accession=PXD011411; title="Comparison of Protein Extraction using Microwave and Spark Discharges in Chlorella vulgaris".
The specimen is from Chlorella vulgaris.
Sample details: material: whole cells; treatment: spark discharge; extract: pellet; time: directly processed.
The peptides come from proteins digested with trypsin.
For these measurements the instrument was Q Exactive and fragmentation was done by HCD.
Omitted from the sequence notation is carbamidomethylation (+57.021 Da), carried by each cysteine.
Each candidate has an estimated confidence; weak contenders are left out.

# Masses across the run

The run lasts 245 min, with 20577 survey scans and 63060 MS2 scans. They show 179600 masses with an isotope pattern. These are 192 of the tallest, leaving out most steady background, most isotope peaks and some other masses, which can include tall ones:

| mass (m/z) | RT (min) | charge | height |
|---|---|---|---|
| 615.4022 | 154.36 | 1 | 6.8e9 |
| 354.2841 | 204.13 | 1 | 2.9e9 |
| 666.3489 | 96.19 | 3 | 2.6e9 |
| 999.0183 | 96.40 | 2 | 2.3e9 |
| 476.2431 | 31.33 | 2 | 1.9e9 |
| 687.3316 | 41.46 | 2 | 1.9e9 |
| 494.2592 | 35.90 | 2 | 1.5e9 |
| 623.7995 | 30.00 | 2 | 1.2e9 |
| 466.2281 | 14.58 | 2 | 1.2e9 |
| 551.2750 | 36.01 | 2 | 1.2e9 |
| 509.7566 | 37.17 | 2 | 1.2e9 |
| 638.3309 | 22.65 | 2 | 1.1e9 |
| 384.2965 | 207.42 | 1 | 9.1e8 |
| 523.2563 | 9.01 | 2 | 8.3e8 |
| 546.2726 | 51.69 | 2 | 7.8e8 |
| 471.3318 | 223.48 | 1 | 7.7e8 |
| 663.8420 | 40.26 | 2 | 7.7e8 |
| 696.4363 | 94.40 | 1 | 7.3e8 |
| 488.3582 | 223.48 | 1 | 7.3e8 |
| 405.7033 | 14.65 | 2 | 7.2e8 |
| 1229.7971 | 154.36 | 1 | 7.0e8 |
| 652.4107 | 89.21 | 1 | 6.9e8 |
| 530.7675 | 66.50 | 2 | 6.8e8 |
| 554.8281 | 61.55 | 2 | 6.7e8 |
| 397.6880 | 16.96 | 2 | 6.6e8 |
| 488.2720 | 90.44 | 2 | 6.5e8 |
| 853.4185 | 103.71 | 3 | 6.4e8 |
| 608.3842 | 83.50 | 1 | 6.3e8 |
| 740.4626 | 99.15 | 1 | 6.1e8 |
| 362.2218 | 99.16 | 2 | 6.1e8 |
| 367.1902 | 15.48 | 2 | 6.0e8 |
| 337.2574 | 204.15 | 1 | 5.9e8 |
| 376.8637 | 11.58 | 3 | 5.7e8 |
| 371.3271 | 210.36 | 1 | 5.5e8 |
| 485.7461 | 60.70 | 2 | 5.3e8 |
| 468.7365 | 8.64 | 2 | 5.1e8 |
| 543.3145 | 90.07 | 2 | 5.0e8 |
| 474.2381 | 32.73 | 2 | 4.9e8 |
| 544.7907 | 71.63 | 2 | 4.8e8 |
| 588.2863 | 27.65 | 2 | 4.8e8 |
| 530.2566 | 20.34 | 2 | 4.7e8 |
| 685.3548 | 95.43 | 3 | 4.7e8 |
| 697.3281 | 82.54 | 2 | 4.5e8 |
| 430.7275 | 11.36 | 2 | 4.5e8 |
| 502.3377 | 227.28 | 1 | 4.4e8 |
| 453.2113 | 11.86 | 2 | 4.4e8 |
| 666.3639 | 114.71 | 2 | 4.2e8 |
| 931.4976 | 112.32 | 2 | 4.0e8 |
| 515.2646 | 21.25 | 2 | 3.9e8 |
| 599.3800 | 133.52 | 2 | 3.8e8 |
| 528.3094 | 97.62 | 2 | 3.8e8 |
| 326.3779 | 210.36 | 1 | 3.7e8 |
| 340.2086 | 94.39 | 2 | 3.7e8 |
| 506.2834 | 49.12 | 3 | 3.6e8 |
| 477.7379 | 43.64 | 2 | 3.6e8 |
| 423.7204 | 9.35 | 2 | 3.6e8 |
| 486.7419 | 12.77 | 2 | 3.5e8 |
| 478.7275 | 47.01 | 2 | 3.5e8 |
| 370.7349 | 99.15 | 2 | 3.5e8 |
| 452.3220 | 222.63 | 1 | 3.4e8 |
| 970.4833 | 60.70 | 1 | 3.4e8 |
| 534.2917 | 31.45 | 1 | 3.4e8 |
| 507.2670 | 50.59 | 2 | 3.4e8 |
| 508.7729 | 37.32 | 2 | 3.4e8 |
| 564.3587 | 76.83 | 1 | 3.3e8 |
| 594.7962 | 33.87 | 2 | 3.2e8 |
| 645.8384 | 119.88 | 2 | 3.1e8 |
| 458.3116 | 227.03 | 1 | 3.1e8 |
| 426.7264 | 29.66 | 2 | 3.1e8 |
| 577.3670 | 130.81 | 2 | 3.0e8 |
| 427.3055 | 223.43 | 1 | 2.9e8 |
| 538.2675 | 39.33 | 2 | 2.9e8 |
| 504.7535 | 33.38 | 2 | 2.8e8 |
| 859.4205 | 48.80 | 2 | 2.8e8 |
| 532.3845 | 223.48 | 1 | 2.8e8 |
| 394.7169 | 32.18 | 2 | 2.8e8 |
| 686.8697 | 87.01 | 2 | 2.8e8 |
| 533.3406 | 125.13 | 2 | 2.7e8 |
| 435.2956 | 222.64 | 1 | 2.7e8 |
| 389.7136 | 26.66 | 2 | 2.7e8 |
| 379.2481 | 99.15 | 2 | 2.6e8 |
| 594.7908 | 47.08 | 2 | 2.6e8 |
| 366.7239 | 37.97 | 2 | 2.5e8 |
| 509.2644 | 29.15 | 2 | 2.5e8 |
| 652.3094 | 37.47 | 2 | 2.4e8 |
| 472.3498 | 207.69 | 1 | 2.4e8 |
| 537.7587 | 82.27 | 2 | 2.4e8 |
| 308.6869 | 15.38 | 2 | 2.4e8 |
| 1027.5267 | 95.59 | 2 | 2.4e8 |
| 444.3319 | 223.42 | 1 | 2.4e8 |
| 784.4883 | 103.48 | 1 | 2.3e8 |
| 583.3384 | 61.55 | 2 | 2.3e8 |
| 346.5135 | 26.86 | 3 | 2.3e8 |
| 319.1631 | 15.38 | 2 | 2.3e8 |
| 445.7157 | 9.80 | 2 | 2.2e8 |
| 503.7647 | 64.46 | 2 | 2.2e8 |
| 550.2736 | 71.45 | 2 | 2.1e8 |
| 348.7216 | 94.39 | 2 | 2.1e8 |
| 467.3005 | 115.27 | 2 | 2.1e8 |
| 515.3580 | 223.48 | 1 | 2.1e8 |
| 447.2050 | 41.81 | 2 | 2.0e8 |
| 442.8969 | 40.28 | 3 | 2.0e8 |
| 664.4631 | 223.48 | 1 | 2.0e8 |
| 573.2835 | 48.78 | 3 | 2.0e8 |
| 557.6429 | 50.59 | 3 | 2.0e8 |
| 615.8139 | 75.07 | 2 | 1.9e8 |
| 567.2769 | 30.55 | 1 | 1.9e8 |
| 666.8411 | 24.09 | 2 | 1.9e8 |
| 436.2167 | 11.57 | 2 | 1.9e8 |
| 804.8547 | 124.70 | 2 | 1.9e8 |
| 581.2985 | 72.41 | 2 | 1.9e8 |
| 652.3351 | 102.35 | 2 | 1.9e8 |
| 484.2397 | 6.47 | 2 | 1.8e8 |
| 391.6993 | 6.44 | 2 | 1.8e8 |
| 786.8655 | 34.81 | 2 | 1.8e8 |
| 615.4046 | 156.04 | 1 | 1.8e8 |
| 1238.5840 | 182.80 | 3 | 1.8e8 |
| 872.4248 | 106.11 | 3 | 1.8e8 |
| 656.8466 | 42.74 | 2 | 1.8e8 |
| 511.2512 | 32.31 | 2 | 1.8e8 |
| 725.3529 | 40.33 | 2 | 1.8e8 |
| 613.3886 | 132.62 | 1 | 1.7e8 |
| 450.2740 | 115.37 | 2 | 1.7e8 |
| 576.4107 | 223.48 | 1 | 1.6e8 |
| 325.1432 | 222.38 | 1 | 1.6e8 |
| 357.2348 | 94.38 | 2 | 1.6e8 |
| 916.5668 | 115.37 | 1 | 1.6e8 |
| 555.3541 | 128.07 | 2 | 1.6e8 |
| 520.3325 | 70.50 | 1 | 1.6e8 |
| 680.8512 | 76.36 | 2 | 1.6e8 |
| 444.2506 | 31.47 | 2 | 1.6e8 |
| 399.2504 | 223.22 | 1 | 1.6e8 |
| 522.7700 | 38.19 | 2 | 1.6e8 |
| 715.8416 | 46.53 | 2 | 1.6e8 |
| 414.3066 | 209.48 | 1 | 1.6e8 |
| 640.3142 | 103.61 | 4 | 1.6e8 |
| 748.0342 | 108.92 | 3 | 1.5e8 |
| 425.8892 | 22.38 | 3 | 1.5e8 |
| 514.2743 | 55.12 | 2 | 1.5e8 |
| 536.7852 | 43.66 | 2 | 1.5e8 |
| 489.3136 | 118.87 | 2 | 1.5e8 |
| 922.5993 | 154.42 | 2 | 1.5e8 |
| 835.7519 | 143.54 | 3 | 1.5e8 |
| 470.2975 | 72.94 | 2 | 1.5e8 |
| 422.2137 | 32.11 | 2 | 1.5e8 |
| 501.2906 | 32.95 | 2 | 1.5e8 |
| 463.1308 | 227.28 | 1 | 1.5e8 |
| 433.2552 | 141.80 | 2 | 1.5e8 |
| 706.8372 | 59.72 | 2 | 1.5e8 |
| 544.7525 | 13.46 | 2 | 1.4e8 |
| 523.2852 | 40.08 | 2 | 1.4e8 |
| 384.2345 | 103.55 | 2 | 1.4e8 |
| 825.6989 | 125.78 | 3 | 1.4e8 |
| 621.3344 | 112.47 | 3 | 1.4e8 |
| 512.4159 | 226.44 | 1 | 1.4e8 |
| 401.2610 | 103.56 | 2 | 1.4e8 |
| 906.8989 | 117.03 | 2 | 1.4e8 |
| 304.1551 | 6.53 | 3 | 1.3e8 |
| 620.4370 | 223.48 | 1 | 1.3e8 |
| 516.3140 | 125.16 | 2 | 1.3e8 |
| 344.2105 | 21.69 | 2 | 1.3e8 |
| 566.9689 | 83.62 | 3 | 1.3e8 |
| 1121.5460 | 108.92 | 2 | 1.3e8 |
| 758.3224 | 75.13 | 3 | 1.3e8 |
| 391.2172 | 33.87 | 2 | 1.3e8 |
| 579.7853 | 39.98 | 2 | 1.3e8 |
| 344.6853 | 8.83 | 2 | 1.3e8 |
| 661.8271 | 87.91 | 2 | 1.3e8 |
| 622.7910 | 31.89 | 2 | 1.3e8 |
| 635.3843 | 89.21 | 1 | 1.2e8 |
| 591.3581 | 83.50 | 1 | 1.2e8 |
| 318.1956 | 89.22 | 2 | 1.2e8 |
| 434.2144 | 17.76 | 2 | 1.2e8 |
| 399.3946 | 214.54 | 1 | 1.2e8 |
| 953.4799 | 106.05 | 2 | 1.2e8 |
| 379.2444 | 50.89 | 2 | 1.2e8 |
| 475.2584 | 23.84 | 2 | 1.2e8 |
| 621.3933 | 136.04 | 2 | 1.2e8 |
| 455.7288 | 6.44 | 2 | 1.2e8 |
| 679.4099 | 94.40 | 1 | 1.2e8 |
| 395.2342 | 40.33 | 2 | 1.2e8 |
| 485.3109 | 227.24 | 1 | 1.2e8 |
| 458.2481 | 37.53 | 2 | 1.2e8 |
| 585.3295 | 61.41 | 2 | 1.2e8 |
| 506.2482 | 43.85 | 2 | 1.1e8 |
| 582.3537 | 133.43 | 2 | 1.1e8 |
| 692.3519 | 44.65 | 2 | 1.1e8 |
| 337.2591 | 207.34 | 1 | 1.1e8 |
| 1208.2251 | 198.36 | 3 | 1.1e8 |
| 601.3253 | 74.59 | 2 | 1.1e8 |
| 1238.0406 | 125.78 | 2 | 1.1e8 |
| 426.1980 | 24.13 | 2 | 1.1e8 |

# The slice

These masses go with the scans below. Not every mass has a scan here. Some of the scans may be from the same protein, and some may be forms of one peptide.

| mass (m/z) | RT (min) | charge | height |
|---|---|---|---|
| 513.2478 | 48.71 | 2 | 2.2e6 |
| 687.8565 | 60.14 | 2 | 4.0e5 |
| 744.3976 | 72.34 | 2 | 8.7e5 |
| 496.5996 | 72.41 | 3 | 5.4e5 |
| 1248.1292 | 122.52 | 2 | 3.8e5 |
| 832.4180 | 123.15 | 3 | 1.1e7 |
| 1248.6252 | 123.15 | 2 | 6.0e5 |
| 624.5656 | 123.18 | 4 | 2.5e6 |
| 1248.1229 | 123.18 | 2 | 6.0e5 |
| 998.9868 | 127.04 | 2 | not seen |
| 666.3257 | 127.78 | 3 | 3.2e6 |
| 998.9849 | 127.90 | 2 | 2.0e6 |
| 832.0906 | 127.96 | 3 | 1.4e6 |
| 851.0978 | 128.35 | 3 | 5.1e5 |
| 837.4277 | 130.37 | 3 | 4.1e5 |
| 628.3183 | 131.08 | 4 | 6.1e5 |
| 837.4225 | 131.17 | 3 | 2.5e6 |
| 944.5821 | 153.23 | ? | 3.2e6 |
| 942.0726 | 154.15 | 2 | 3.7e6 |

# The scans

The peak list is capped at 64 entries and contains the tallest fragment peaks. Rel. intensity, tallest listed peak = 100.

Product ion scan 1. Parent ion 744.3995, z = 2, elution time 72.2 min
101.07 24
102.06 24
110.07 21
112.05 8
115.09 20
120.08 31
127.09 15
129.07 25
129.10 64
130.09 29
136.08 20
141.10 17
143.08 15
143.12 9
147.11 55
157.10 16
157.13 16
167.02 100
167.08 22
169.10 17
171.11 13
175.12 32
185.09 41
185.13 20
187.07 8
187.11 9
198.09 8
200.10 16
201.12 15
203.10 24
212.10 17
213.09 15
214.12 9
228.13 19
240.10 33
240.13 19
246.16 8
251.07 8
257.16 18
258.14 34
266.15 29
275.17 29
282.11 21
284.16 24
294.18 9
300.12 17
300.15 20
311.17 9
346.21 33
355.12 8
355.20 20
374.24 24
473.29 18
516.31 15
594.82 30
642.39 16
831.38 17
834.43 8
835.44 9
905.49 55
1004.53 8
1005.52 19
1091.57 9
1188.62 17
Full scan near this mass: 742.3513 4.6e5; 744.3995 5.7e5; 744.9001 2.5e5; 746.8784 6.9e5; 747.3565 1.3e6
Peak assignments:
- 147.11: y(1) +K
- 275.17: y(2) +Q
- 346.21: y(3) +A
- 516.31: y(5) +AV
- 834.43: y(8) +NGF
- 905.49: y(9) +A
- 1091.57: y(11) +SV
- 1188.62: y(12) +P
- 594.82: y(12)²⁺
- 185.13: b(2) +LA
- 300.15: b(3) +D
- 129.10: y(1)-H2O
- 130.09: y(1)-NH3
- 257.16: y(2)-H2O
- 258.14: y(2)-NH3
- 157.13: a(2)
- 266.15: internal-PSV-H2O
- 282.11: internal-DPS-H2O
- 284.16: internal-PSV
- 300.12: internal-DPS
- 355.20: internal-PSVA
- 101.07: immonium Q
- 120.08: immonium F
Putative peptide: LADPSVANGFAVAQK (99%)
Source protein: Chlorophyll a-b binding protein, chloroplastic (D9Q98_002614, A0A9D4YZI8)

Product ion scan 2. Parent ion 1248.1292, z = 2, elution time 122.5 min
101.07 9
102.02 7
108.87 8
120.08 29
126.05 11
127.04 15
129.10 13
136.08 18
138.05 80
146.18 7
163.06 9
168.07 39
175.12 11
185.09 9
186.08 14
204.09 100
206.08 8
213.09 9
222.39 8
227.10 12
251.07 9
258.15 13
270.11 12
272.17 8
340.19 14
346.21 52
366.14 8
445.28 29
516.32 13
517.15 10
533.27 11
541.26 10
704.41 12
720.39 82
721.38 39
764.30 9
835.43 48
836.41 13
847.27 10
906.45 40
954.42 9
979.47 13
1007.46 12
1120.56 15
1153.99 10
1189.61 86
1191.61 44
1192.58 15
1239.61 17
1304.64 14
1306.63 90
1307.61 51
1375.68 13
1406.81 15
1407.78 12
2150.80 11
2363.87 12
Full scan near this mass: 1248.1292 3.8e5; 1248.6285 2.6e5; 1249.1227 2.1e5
Peak assignments:
- 346.21: y(3) +AQK
- 445.28: y(4) +V
- 516.32: y(5) +A
- 720.39: y(7) +GF
- 835.43: y(8) +N[Deamidated]
- 906.45: y(9) +A
- 1189.61: y(12) +PSV
- 1304.64: y(13) +D
- 1375.68: y(14) +A
- 185.09: b(2) +SP
- 541.26: b(5) +LEN
- 1007.46: b(9)
- 1120.56: b(10) +L
- 1191.61: b(11) +A
- 1306.63: b(12) +D
- 129.10: y(1)-H2O
- 258.15: y(2)-NH3
- 1239.61: prec-NH3²⁺
- 213.09: internal-DP
- 340.19: internal-PLE
- 101.07: immonium Q
- 120.08: immonium F
Putative peptide: SPLENLSEHLADPSVAN[Deamidated]GFAVAQK (95%)
Source protein: Chlorophyll a-b binding protein, chloroplastic (D9Q98_002614, A0A9D4YZI8)

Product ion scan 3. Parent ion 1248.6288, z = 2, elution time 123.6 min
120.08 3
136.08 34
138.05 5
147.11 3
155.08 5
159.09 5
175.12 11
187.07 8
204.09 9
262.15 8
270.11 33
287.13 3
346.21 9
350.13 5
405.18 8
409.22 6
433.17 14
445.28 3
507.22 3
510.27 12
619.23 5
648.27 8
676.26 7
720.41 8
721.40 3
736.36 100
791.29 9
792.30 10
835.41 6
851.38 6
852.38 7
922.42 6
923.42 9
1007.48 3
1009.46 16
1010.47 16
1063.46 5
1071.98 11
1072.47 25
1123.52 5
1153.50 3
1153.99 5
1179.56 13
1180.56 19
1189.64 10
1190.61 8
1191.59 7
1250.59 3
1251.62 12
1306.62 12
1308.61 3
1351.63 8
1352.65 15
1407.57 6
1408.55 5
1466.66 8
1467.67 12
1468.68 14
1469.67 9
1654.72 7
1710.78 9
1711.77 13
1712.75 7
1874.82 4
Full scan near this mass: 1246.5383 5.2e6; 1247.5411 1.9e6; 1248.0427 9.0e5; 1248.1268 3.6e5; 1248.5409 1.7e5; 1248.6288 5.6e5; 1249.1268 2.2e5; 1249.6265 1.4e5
Peak assignments:
- 147.11: y(1) +K
- 346.21: y(3) +AQ
- 445.28: y(4) +V
- 720.41: y(7) +GFA
- 1189.64: y(12)
- 1007.48: b(9)
- 1191.59: b(11) +LA
- 1306.62: b(12) +D
- 736.36: y(15)-NH3²⁺
- 120.08: immonium F
Putative peptide: SPLENLSEHLADPSVAN[Deamidated]GFAVAQK via the M+1 peak (60%); alternatively another sequence or form (40%)
Source protein: Chlorophyll a-b binding protein, chloroplastic (D9Q98_002614, A0A9D4YZI8), if the peptide is right

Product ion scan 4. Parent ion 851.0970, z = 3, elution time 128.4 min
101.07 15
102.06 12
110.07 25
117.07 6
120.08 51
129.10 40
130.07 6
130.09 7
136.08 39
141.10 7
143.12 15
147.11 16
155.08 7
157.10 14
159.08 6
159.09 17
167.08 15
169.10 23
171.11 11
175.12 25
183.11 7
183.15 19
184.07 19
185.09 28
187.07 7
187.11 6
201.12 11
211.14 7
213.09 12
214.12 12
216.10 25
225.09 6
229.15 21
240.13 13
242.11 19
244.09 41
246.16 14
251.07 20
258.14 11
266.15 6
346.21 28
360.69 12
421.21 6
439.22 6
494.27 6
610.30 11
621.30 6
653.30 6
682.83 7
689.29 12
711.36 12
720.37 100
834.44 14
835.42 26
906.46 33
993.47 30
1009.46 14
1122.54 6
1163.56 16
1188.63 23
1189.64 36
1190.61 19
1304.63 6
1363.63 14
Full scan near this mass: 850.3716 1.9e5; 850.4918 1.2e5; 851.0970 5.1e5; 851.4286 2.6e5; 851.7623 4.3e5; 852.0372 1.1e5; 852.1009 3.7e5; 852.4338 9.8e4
Peak assignments: no assignments
Putative peptide: unassigned

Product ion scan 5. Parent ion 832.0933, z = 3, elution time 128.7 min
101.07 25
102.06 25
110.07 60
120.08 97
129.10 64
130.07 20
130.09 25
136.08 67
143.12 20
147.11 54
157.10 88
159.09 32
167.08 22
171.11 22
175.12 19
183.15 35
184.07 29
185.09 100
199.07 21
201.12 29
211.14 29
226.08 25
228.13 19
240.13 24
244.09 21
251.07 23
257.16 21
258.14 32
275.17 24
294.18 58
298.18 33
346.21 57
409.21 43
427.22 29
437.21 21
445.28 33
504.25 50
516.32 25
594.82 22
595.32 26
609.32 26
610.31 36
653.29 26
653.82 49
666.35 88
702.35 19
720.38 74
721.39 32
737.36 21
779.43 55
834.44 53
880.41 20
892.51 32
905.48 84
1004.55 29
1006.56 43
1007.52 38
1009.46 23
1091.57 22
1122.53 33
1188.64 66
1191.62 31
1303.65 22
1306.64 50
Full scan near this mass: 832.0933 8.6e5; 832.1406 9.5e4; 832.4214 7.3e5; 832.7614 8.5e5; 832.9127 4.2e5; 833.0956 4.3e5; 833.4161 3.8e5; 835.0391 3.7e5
Relative to scan 2, this peptide measures about 0.99 Da lighter. The peaks in common include that scan's b(2), b(11), b(12), y(3), y(4) and y(5). Moved by the same mass: scan 2's y(8) to 834.44, y(9) to 905.48, y(12) to 1188.64, y(13) to 1303.65.
Peak assignments:
- 147.11: y(1) +K
- 275.17: y(2) +Q
- 346.21: y(3) +A
- 445.28: y(4) +V
- 516.32: y(5) +A
- 834.44: y(8) +NGF
- 905.48: y(9) +A
- 1004.55: y(10) +V
- 1091.57: y(11) +S
- 1188.64: y(12) +P
- 594.82: y(12)²⁺
- 1303.65: y(13) +D
- 185.09: b(2) +SP
- 298.18: b(3) +L
- 427.22: b(4) +E
- 504.25: b(9)²⁺
- 1191.62: b(11) +LA
- 1306.64: b(12) +D
- 653.82: b(12)²⁺
- 702.35: b(13)²⁺ +P
- 129.10: y(1)-H2O
- 130.09: y(1)-NH3
- 257.16: y(2)-H2O
- 258.14: y(2)-NH3
- 167.08: b(2)-H2O
- 409.21: b(4)-H2O
- 737.36: b(14)-NH3²⁺
- 157.10: a(2)
- 143.12: internal-VA-CO
- 171.11: internal-VA
- 183.15: internal-PL-CO
- 201.12: internal-LS
- 211.14: internal-PL
- 226.08: internal-EN-H2O
- 228.13: internal-NL
- 244.09: internal-EN
- 437.21: internal-HLAD
- 101.07: immonium Q
- 102.06: immonium E
- 110.07: immonium H
- 120.08: immonium F
- 595.32: y(12)²⁺ M+1
Putative peptide: SPLENLSEHLADPSVANGFAVAQK (99%)
Source protein: Chlorophyll a-b binding protein, chloroplastic (D9Q98_002614, A0A9D4YZI8)

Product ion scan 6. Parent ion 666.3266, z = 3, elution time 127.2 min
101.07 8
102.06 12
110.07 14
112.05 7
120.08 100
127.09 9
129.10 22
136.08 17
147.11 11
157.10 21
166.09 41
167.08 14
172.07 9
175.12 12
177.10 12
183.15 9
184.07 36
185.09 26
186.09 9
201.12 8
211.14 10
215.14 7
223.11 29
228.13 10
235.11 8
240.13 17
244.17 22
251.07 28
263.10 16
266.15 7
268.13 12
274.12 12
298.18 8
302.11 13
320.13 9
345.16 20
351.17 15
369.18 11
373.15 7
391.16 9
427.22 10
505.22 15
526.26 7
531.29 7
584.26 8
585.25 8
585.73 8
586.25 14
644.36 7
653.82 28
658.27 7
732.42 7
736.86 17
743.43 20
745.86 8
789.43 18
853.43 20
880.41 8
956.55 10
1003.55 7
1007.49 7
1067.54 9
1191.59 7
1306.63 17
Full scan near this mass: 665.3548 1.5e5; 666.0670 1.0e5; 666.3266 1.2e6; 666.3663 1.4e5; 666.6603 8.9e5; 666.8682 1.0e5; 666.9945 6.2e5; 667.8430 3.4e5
Compared with scan 5, this peptide measures about 497.30 Da lighter. Shared peaks include that scan's b(2), b(3), b(4), b(12) and b(12)²⁺.
Peak assignments:
- 166.09: y(1) +F
- 223.11: y(2) +G
- 185.09: b(2) +SP
- 298.18: b(3) +L
- 427.22: b(4) +E
- 1007.49: b(9)
- 1306.63: b(12) +LAD
- 653.82: b(12)²⁺
- 745.86: b(14)²⁺ +PS
- 320.13: y(3)-NH3
- 391.16: y(4)-NH3
- 167.08: b(2)-H2O
- 736.86: b(14)-H2O²⁺
- 157.10: a(2)
- 102.06: immonium E
- 110.07: immonium H
- 120.08: immonium F
Putative peptide: SPLENLSEHLADPSVANGF (99%)
Source protein: Chlorophyll a-b binding protein, chloroplastic (D9Q98_002614, A0A9D4YZI8)

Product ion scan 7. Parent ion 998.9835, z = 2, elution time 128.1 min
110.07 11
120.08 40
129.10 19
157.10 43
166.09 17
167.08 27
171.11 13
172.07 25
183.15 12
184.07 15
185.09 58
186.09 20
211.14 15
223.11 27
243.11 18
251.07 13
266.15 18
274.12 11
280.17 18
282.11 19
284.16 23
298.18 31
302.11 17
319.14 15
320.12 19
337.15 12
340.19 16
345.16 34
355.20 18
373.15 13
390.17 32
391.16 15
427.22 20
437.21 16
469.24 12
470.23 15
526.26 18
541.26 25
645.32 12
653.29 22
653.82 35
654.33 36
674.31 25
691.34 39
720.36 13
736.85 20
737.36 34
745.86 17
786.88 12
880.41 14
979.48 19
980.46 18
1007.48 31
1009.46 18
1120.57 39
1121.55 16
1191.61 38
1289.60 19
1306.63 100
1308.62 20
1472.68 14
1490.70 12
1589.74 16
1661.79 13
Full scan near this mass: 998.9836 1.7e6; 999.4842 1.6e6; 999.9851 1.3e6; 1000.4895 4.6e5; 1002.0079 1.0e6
Same neutral mass as scan 6, at another charge. The peaks in common include that scan's b(3), b(4), b(9), b(12), b(12)²⁺, b(14)²⁺, y(1) and y(2).
Peak assignments:
- 166.09: y(1) +F
- 223.11: y(2) +G
- 337.15: y(3) +N
- 691.34: y(7)
- 185.09: b(2) +SP
- 298.18: b(3) +L
- 427.22: b(4) +E
- 541.26: b(5) +N
- 1007.48: b(9)
- 1120.57: b(10) +L
- 1191.61: b(11) +A
- 1306.63: b(12) +D
- 653.82: b(12)²⁺
- 1490.70: b(14) +PS
- 745.86: b(14)²⁺
- 319.14: y(3)-H2O
- 320.12: y(3)-NH3
- 390.17: y(4)-H2O
- 391.16: y(4)-NH3
- 674.31: y(7)-NH3
- 167.08: b(2)-H2O
- 280.17: b(3)-H2O
- 1289.60: b(12)-NH3
- 1472.68: b(14)-H2O
- 736.85: b(14)-H2O²⁺
- 786.88: b(15)-NH3²⁺
- 157.10: a(2)
- 171.11: internal-VA
- 172.07: internal-NG
- 183.15: internal-PL-CO
- 186.09: internal-AN
- 211.14: internal-PL
- 243.11: internal-ANG
- 266.15: internal-PSV-H2O
- 284.16: internal-PSV
- 340.19: internal-PLE
- 355.20: internal-PSVA
- 437.21: internal-HLAD
- 469.24: internal-PSVAN
- 526.26: internal-PSVANG
- 110.07: immonium H
- 120.08: immonium F
- 737.36: b(14)-H2O²⁺ M+1
Putative peptide: SPLENLSEHLADPSVANGF (99%)
Source protein: Chlorophyll a-b binding protein, chloroplastic (D9Q98_002614, A0A9D4YZI8)

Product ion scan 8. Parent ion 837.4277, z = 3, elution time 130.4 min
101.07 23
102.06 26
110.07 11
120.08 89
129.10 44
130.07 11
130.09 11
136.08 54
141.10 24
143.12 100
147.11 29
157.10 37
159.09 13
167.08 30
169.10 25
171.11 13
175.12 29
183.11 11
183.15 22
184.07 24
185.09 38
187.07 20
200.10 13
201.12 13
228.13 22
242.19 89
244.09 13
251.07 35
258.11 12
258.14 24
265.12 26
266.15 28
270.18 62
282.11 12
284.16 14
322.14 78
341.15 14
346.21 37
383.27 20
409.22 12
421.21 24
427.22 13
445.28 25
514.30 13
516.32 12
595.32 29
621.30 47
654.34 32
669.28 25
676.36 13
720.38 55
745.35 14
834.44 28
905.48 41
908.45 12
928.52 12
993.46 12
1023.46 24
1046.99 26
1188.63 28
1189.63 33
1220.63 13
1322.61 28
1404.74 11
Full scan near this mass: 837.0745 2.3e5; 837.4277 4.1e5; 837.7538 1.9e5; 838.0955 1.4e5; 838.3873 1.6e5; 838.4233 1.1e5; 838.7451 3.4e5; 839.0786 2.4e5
Peak assignments:
- 147.11: y(1) +K
- 346.21: y(3) +AQ
- 445.28: y(4) +V
- 516.32: y(5) +A
- 834.44: y(8) +NGF
- 905.48: y(9) +A
- 1188.63: y(12) +PSV
- 185.09: b(2) +SP
- 427.22: b(4) +LE
- 654.34: b(6) +NL
- 1023.46: b(9) +SEH[Oxidation]
- 1322.61: b(12) +LAD
- 129.10: y(1)-H2O
- 130.09: y(1)-NH3
- 258.14: y(2)-NH3
- 167.08: b(2)-H2O
- 409.22: b(4)-H2O
- 745.35: b(14)-NH3²⁺
- 157.10: a(2)
- 270.18: a(3)
- 266.15: internal-PSV-H2O
- 284.16: internal-PSV
- 101.07: immonium Q
- 102.06: immonium E
- 110.07: immonium H
- 120.08: immonium F
- 1189.63: y(12) M+1
Putative peptide: SPLENLSEH[Oxidation]LADPSVANGFAVAQK (35%); alternatively another sequence or form (65%)
Source protein: Chlorophyll a-b binding protein, chloroplastic (D9Q98_002614, A0A9D4YZI8), if the peptide is right

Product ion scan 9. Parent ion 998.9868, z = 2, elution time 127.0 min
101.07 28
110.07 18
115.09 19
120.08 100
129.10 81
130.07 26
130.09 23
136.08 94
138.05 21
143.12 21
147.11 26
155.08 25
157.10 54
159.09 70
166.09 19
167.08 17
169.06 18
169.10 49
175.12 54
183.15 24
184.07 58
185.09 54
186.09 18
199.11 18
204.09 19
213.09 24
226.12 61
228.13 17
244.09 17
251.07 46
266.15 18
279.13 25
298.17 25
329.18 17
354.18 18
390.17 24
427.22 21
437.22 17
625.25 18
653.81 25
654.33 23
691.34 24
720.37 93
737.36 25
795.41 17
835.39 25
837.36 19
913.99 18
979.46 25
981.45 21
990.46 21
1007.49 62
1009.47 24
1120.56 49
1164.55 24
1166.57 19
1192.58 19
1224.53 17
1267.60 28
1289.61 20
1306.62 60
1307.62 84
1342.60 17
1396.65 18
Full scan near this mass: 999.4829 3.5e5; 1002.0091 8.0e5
Same neutral mass as scan 6, in a different charge state and at about the same time. The peaks in common include that scan's b(2), b(3), b(4), b(9), b(12), b(12)²⁺ and y(1).
Peak assignments:
- 166.09: y(1) +F
- 691.34: y(7)
- 185.09: b(2) +SP
- 298.17: b(3) +L
- 427.22: b(4) +E
- 1007.49: b(9)
- 1120.56: b(10) +L
- 1306.62: b(12) +AD
- 653.81: b(12)²⁺
- 795.41: b(15)²⁺ +PSV
- 390.17: y(4)-H2O
- 167.08: b(2)-H2O
- 1289.61: b(12)-NH3
- 737.36: b(14)-NH3²⁺
- 157.10: a(2)
- 990.46: prec-NH3²⁺
- 110.07: immonium H
- 120.08: immonium F
- 1307.62: b(12) M+1
Putative peptide: SPLENLSEHLADPSVANGF (80%); alternatively another sequence or form (20%)
Source protein: Chlorophyll a-b binding protein, chloroplastic (D9Q98_002614, A0A9D4YZI8), if the peptide is right

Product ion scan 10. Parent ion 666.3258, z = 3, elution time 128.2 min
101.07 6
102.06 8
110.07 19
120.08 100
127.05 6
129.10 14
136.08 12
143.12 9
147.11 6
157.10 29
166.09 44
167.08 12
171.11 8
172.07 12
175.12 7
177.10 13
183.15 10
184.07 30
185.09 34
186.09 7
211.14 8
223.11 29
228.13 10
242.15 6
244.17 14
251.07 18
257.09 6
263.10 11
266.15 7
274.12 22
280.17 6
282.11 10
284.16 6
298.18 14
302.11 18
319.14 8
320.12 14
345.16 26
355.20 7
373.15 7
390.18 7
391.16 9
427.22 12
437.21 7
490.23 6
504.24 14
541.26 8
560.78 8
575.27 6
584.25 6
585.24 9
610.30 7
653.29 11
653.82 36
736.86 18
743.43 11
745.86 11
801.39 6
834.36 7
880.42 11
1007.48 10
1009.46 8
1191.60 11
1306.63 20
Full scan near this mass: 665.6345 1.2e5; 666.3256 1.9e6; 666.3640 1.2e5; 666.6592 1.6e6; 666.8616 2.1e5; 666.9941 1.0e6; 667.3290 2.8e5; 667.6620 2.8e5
Same precursor as scan 6. The peaks in common include that scan's b(3), b(4), b(9), b(12), b(12)²⁺, b(14)²⁺, y(1) and y(2).
Peak assignments:
- 166.09: y(1) +F
- 223.11: y(2) +G
- 185.09: b(2) +SP
- 298.18: b(3) +L
- 427.22: b(4) +E
- 541.26: b(5) +N
- 1007.48: b(9)
- 504.24: b(9)²⁺
- 560.78: b(10)²⁺ +L
- 1191.60: b(11) +A
- 1306.63: b(12) +D
- 653.82: b(12)²⁺
- 745.86: b(14)²⁺ +PS
- 319.14: y(3)-H2O
- 320.12: y(3)-NH3
- 390.18: y(4)-H2O
- 391.16: y(4)-NH3
- 490.23: y(5)-NH3
- 167.08: b(2)-H2O
- 280.17: b(3)-H2O
- 736.86: b(14)-H2O²⁺
- 157.10: a(2)
- 143.12: internal-VA-CO
- 171.11: internal-VA
- 172.07: internal-NG
- 183.15: internal-PL-CO
- 186.09: internal-AN
- 211.14: internal-PL
- 228.13: internal-NL
- 266.15: internal-PSV-H2O
- 284.16: internal-PSV
- 355.20: internal-PSVA
- 437.21: internal-HLAD
- 102.06: immonium E
- 110.07: immonium H
- 120.08: immonium F
Putative peptide: SPLENLSEHLADPSVANGF (99%)
Source protein: Chlorophyll a-b binding protein, chloroplastic (D9Q98_002614, A0A9D4YZI8)

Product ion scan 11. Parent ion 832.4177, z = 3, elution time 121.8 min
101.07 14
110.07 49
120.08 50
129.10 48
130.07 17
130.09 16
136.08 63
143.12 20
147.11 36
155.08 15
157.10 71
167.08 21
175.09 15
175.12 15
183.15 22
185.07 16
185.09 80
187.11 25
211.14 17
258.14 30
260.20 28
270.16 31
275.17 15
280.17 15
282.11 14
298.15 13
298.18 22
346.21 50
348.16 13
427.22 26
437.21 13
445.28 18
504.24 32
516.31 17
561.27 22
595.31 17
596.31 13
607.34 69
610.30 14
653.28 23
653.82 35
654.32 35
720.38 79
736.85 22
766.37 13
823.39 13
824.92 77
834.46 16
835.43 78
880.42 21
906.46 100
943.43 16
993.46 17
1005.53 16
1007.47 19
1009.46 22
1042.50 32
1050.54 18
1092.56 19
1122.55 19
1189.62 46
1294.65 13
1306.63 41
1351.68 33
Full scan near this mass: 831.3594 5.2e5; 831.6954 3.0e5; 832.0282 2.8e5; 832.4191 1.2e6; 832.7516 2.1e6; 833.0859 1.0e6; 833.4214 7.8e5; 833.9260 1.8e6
Same neutral mass as scan 2, at another charge. Shared peaks include scan 2's b(9), b(12), y(3), y(4), y(5), y(8), y(9) and y(12).
Peak assignments:
- 147.11: y(1) +K
- 275.17: y(2) +Q
- 346.21: y(3) +A
- 445.28: y(4) +V
- 516.31: y(5) +A
- 835.43: y(8) +N[Deamidated]GF
- 906.46: y(9) +A
- 1005.53: y(10) +V
- 1092.56: y(11) +S
- 1189.62: y(12) +P
- 595.31: y(12)²⁺
- 185.09: b(2) +SP
- 298.18: b(3) +L
- 427.22: b(4) +E
- 1007.47: b(9)
- 504.24: b(9)²⁺
- 596.31: b(11)²⁺ +LA
- 1306.63: b(12) +D
- 653.82: b(12)²⁺
- 129.10: y(1)-H2O
- 130.09: y(1)-NH3
- 258.14: y(2)-NH3
- 167.08: b(2)-H2O
- 280.17: b(3)-H2O
- 736.85: b(14)-H2O²⁺
- 157.10: a(2)
- 183.15: internal-PL-CO
- 187.11: internal-SV
- 211.14: internal-PL
- 437.21: internal-HLAD
- 101.07: immonium Q
- 110.07: immonium H
- 120.08: immonium F
- 654.32: b(12)²⁺ M+1
Putative peptide: SPLENLSEHLADPSVAN[Deamidated]GFAVAQK (90%)
Source protein: Chlorophyll a-b binding protein, chloroplastic (D9Q98_002614, A0A9D4YZI8)

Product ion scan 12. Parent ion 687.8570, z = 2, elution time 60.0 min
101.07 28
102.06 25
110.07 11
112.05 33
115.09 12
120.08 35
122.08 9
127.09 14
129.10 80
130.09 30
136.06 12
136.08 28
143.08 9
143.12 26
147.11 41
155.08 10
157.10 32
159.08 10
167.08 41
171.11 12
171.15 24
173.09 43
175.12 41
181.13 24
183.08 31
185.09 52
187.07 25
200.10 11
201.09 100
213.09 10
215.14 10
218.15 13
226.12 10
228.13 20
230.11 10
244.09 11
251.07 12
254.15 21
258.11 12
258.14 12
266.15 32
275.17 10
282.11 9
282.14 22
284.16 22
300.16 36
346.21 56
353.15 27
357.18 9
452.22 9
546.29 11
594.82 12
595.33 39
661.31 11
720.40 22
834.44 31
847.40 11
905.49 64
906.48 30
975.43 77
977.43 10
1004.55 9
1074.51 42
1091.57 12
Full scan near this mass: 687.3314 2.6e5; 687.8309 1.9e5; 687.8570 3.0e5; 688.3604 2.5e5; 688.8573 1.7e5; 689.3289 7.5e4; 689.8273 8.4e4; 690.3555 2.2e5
Compared with scan 1, the neutral mass is about 113.09 Da lighter. Shared peaks include that scan's y(1), y(2), y(3), y(8), y(9), y(11) and y(12)²⁺. Shifted by that mass: that scan's b(3) to 187.07 (b(2) here).
Peak assignments:
- 147.11: y(1) +K
- 275.17: y(2) +Q
- 346.21: y(3) +A
- 720.40: y(7)
- 834.44: y(8) +N
- 905.49: y(9) +A
- 1004.55: y(10) +V
- 1091.57: y(11) +S
- 546.29: y(11)²⁺
- 594.82: y(12)²⁺ +P
- 187.07: b(2) +AD
- 129.10: y(1)-H2O
- 130.09: y(1)-NH3
- 258.14: y(2)-NH3
- 353.15: b(4)-H2O
- 452.22: b(5)-H2O
- 159.08: a(2)
- 266.15: internal-PSV-H2O
- 284.16: internal-PSV
- 101.07: immonium Q
- 120.08: immonium F
Putative peptide: ADPSVANGFAVAQK (99%)
Source protein: Chlorophyll a-b binding protein, chloroplastic (D9Q98_002614, A0A9D4YZI8)

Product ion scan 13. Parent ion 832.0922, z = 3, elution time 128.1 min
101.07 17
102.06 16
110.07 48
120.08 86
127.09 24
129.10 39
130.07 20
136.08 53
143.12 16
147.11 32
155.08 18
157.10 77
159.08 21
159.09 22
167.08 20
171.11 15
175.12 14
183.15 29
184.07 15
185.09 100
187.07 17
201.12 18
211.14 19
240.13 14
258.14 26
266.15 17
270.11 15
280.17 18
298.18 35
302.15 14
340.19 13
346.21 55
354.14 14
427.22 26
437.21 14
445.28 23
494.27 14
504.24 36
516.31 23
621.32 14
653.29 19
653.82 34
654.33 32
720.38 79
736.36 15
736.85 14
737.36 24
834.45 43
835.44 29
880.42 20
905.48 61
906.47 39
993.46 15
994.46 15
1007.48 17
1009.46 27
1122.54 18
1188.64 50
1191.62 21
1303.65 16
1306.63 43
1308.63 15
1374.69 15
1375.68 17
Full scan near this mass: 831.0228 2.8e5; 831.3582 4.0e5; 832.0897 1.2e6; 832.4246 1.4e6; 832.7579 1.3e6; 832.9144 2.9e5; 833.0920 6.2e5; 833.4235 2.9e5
Same precursor as scan 5. Recurring here: that scan's b(12)²⁺, y(1), y(3), y(4), y(5), y(8), y(9) and y(12).
Peak assignments:
- 147.11: y(1) +K
- 346.21: y(3) +AQ
- 445.28: y(4) +V
- 516.31: y(5) +A
- 834.45: y(8) +NGF
- 905.48: y(9) +A
- 1188.64: y(12) +PSV
- 1374.69: y(14) +AD
- 185.09: b(2) +SP
- 298.18: b(3) +L
- 427.22: b(4) +E
- 1007.48: b(9)
- 504.24: b(9)²⁺
- 1306.63: b(12) +LAD
- 653.82: b(12)²⁺
- 129.10: y(1)-H2O
- 258.14: y(2)-NH3
- 494.27: y(10)-NH3²⁺
- 167.08: b(2)-H2O
- 280.17: b(3)-H2O
- 736.85: b(14)-H2O²⁺
- 157.10: a(2)
- 143.12: internal-VA-CO
- 171.11: internal-VA
- 183.15: internal-PL-CO
- 187.07: internal-AD
- 201.12: internal-LS
- 211.14: internal-PL
- 340.19: internal-PLE
- 354.14: internal-SEH
- 437.21: internal-HLAD
- 101.07: immonium Q
- 102.06: immonium E
- 110.07: immonium H
- 120.08: immonium F
- 737.36: b(14)-H2O²⁺ M+1
- 1375.68: y(14) M+1
Putative peptide: SPLENLSEHLADPSVANGFAVAQK (99%)
Source protein: Chlorophyll a-b binding protein, chloroplastic (D9Q98_002614, A0A9D4YZI8)

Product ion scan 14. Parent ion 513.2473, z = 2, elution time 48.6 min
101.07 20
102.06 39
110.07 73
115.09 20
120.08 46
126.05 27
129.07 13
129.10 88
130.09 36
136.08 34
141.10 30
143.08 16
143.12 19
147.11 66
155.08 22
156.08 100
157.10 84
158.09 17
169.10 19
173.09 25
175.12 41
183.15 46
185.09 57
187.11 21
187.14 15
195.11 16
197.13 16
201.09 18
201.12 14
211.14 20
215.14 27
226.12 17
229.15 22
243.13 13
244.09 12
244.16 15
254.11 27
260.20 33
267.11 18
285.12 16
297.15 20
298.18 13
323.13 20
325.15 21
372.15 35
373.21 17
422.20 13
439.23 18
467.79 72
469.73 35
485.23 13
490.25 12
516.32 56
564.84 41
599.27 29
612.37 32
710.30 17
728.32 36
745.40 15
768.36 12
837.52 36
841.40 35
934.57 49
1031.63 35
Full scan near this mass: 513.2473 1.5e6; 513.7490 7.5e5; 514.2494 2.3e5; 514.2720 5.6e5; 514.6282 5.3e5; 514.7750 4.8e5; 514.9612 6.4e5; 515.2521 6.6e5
Peak assignments:
- 156.08: y(1) +H
- 285.12: y(2) +E
- 372.15: y(3) +S
- 485.23: y(4) +L
- 599.27: y(5) +N
- 728.32: y(6) +E
- 841.40: y(7) +L
- 469.73: y(8)²⁺ +P
- 185.09: b(2) +SP
- 298.18: b(3) +L
- 267.11: y(2)-H2O
- 710.30: y(6)-H2O
- 157.10: a(2)
- 102.06: immonium E
- 110.07: immonium H
Putative peptide: SPLENLSEH (99%)
Source protein: Chlorophyll a-b binding protein, chloroplastic (D9Q98_002614, A0A9D4YZI8)

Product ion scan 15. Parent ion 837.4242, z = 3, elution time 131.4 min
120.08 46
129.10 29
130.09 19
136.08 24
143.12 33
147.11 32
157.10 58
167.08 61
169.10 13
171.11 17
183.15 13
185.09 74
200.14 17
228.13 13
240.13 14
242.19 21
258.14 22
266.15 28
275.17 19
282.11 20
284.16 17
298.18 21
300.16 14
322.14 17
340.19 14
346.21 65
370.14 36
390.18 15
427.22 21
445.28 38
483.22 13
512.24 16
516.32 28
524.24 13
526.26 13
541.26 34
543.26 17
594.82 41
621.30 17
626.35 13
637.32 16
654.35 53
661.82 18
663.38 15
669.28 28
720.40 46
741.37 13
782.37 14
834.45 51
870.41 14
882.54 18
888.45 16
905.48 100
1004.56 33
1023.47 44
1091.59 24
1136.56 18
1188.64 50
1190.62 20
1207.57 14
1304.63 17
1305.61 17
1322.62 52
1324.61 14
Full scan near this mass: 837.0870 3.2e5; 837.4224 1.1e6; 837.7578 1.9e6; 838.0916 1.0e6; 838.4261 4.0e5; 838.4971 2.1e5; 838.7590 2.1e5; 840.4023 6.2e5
Compared with scan 5, the neutral mass is about 15.99 Da heavier. The peaks in common include that scan's y(4), y(5), y(8), y(9), y(10), y(11), y(12) and y(12)²⁺. Shifted by that mass, divided by the ion's charge: scan 5's b(9)²⁺ to 512.24, b(12) to 1322.62, b(12)²⁺ to 661.82.
Peak assignments:
- 147.11: y(1) +K
- 275.17: y(2) +Q
- 346.21: y(3) +A
- 445.28: y(4) +V
- 516.32: y(5) +A
- 663.38: y(6) +F
- 720.40: y(7) +G
- 834.45: y(8) +N
- 905.48: y(9) +A
- 1004.56: y(10) +V
- 1091.59: y(11) +S
- 1188.64: y(12) +P
- 594.82: y(12)²⁺
- 185.09: b(2) +SP
- 298.18: b(3) +L
- 427.22: b(4) +E
- 541.26: b(5) +N
- 654.35: b(6) +L
- 741.37: b(7) +S
- 870.41: b(8) +E
- 1023.47: b(9) +H[Oxidation]
- 512.24: b(9)²⁺
- 1136.56: b(10) +L
- 1322.62: b(12) +AD
- 661.82: b(12)²⁺
- 129.10: y(1)-H2O
- 130.09: y(1)-NH3
- 258.14: y(2)-NH3
- 888.45: y(9)-NH3
- 167.08: b(2)-H2O
- 524.24: b(5)-NH3
- 637.32: b(6)-NH3
- 1305.61: b(12)-NH3
- 157.10: a(2)
- 626.35: a(6)
- 143.12: internal-VA-CO
- 171.11: internal-VA
- 200.14: internal-NL-CO
- 228.13: internal-NL
- 266.15: internal-PSV-H2O
- 284.16: internal-PSV
- 300.16: internal-LAD
- 340.19: internal-PLE
- 370.14: internal-SEH[Oxidation]
- 390.18: internal-ANGF
- 483.22: internal-LSEH[Oxidation]
- 526.26: internal-PSVANG
- 120.08: immonium F
Putative peptide: SPLENLSEH[Oxidation]LADPSVANGFAVAQK (85%); alternatively another sequence or form (15%)
Source protein: Chlorophyll a-b binding protein, chloroplastic (D9Q98_002614, A0A9D4YZI8)

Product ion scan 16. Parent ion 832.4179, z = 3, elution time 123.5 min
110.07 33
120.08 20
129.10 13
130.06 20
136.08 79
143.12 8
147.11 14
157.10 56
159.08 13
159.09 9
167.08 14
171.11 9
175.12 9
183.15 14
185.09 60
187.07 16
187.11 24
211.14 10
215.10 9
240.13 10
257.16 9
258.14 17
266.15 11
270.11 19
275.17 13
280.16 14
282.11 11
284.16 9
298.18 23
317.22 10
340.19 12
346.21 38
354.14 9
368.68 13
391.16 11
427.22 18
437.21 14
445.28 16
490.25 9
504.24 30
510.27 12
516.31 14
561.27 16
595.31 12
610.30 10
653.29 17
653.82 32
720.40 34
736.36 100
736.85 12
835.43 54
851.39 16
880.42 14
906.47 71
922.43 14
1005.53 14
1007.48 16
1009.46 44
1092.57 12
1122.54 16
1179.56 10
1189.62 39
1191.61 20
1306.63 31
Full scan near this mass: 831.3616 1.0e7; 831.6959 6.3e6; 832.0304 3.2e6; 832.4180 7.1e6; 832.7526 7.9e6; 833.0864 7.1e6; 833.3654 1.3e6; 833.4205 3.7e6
Same precursor as scan 11, but 2 min later. Recurring here: scan 11's y(4), y(5), y(8), y(9), y(10), y(11), y(12) and y(12)²⁺.
Peak assignments:
- 147.11: y(1) +K
- 275.17: y(2) +Q
- 346.21: y(3) +A
- 445.28: y(4) +V
- 516.31: y(5) +A
- 720.40: y(7) +GF
- 835.43: y(8) +N[Deamidated]
- 906.47: y(9) +A
- 1005.53: y(10) +V
- 1092.57: y(11) +S
- 1189.62: y(12) +P
- 595.31: y(12)²⁺
- 185.09: b(2) +SP
- 298.18: b(3) +L
- 427.22: b(4) +E
- 1007.48: b(9)
- 504.24: b(9)²⁺
- 1191.61: b(11) +LA
- 1306.63: b(12) +D
- 653.82: b(12)²⁺
- 129.10: y(1)-H2O
- 257.16: y(2)-H2O
- 258.14: y(2)-NH3
- 167.08: b(2)-H2O
- 280.16: b(3)-H2O
- 736.85: b(14)-H2O²⁺
- 157.10: a(2)
- 143.12: internal-VA-CO
- 159.08: internal-AD-CO
- 171.11: internal-VA
- 183.15: internal-PL-CO
- 187.07: internal-AD
- 187.11: internal-SV
- 211.14: internal-PL
- 266.15: internal-PSV-H2O
- 284.16: internal-PSV
- 340.19: internal-PLE
- 354.14: internal-SEH
- 391.16: internal-AN[Deamidated]GF
- 437.21: internal-HLAD
- 110.07: immonium H
- 120.08: immonium F
Putative peptide: SPLENLSEHLADPSVAN[Deamidated]GFAVAQK (99%)
Source protein: Chlorophyll a-b binding protein, chloroplastic (D9Q98_002614, A0A9D4YZI8)

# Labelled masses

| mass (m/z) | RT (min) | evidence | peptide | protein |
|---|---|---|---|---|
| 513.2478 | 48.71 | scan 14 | SPLENLSEH | Chlorophyll a-b binding protein, chloroplastic (A0A9D4YZI8) |
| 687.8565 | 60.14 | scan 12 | ADPSVANGFAVAQK | Chlorophyll a-b binding protein, chloroplastic (A0A9D4YZI8) |
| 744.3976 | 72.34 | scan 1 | LADPSVANGFAVAQK | Chlorophyll a-b binding protein, chloroplastic (A0A9D4YZI8) |
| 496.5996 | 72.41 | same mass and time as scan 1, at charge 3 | LADPSVANGFAVAQK | Chlorophyll a-b binding protein, chloroplastic (A0A9D4YZI8) |
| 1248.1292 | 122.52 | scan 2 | SPLENLSEHLADPSVAN[Deamidated]GFAVAQK | Chlorophyll a-b binding protein, chloroplastic (A0A9D4YZI8) |
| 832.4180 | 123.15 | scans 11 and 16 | SPLENLSEHLADPSVAN[Deamidated]GFAVAQK | Chlorophyll a-b binding protein, chloroplastic (A0A9D4YZI8) |
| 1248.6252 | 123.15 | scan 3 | SPLENLSEHLADPSVAN[Deamidated]GFAVAQK via the M+1 peak (uncertain) | Chlorophyll a-b binding protein, chloroplastic (A0A9D4YZI8), if the peptide is right |
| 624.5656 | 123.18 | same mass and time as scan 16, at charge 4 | SPLENLSEHLADPSVAN[Deamidated]GFAVAQK | Chlorophyll a-b binding protein, chloroplastic (A0A9D4YZI8) |
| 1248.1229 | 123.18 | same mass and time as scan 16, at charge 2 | SPLENLSEHLADPSVAN[Deamidated]GFAVAQK | Chlorophyll a-b binding protein, chloroplastic (A0A9D4YZI8) |
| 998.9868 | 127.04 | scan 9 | SPLENLSEHLADPSVANGF (uncertain) | Chlorophyll a-b binding protein, chloroplastic (A0A9D4YZI8), if the peptide is right |
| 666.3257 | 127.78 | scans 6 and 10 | SPLENLSEHLADPSVANGF | Chlorophyll a-b binding protein, chloroplastic (A0A9D4YZI8) |
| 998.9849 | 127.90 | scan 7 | SPLENLSEHLADPSVANGF | Chlorophyll a-b binding protein, chloroplastic (A0A9D4YZI8) |
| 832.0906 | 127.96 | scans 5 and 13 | SPLENLSEHLADPSVANGFAVAQK | Chlorophyll a-b binding protein, chloroplastic (A0A9D4YZI8) |
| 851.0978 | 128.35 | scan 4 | no label | - |
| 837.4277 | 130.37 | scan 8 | SPLENLSEH[Oxidation]LADPSVANGFAVAQK (only a guess) | Chlorophyll a-b binding protein, chloroplastic (A0A9D4YZI8), if the peptide is right |
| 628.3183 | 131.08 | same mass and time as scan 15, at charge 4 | SPLENLSEH[Oxidation]LADPSVANGFAVAQK | Chlorophyll a-b binding protein, chloroplastic (A0A9D4YZI8) |
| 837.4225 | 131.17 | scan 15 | SPLENLSEH[Oxidation]LADPSVANGFAVAQK | Chlorophyll a-b binding protein, chloroplastic (A0A9D4YZI8) |
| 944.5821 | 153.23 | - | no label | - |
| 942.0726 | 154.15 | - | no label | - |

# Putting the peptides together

- Scans 1, 2, 5, 6, 7, 10, 11, 12, 13, 14, 15 and 16: 5 peptides of Chlorophyll a-b binding protein, chloroplastic (D9Q98_002614, A0A9D4YZI8). These scans cover residues 224-247 of its 252 residues. Scans 3, 8 and 9 may belong here too.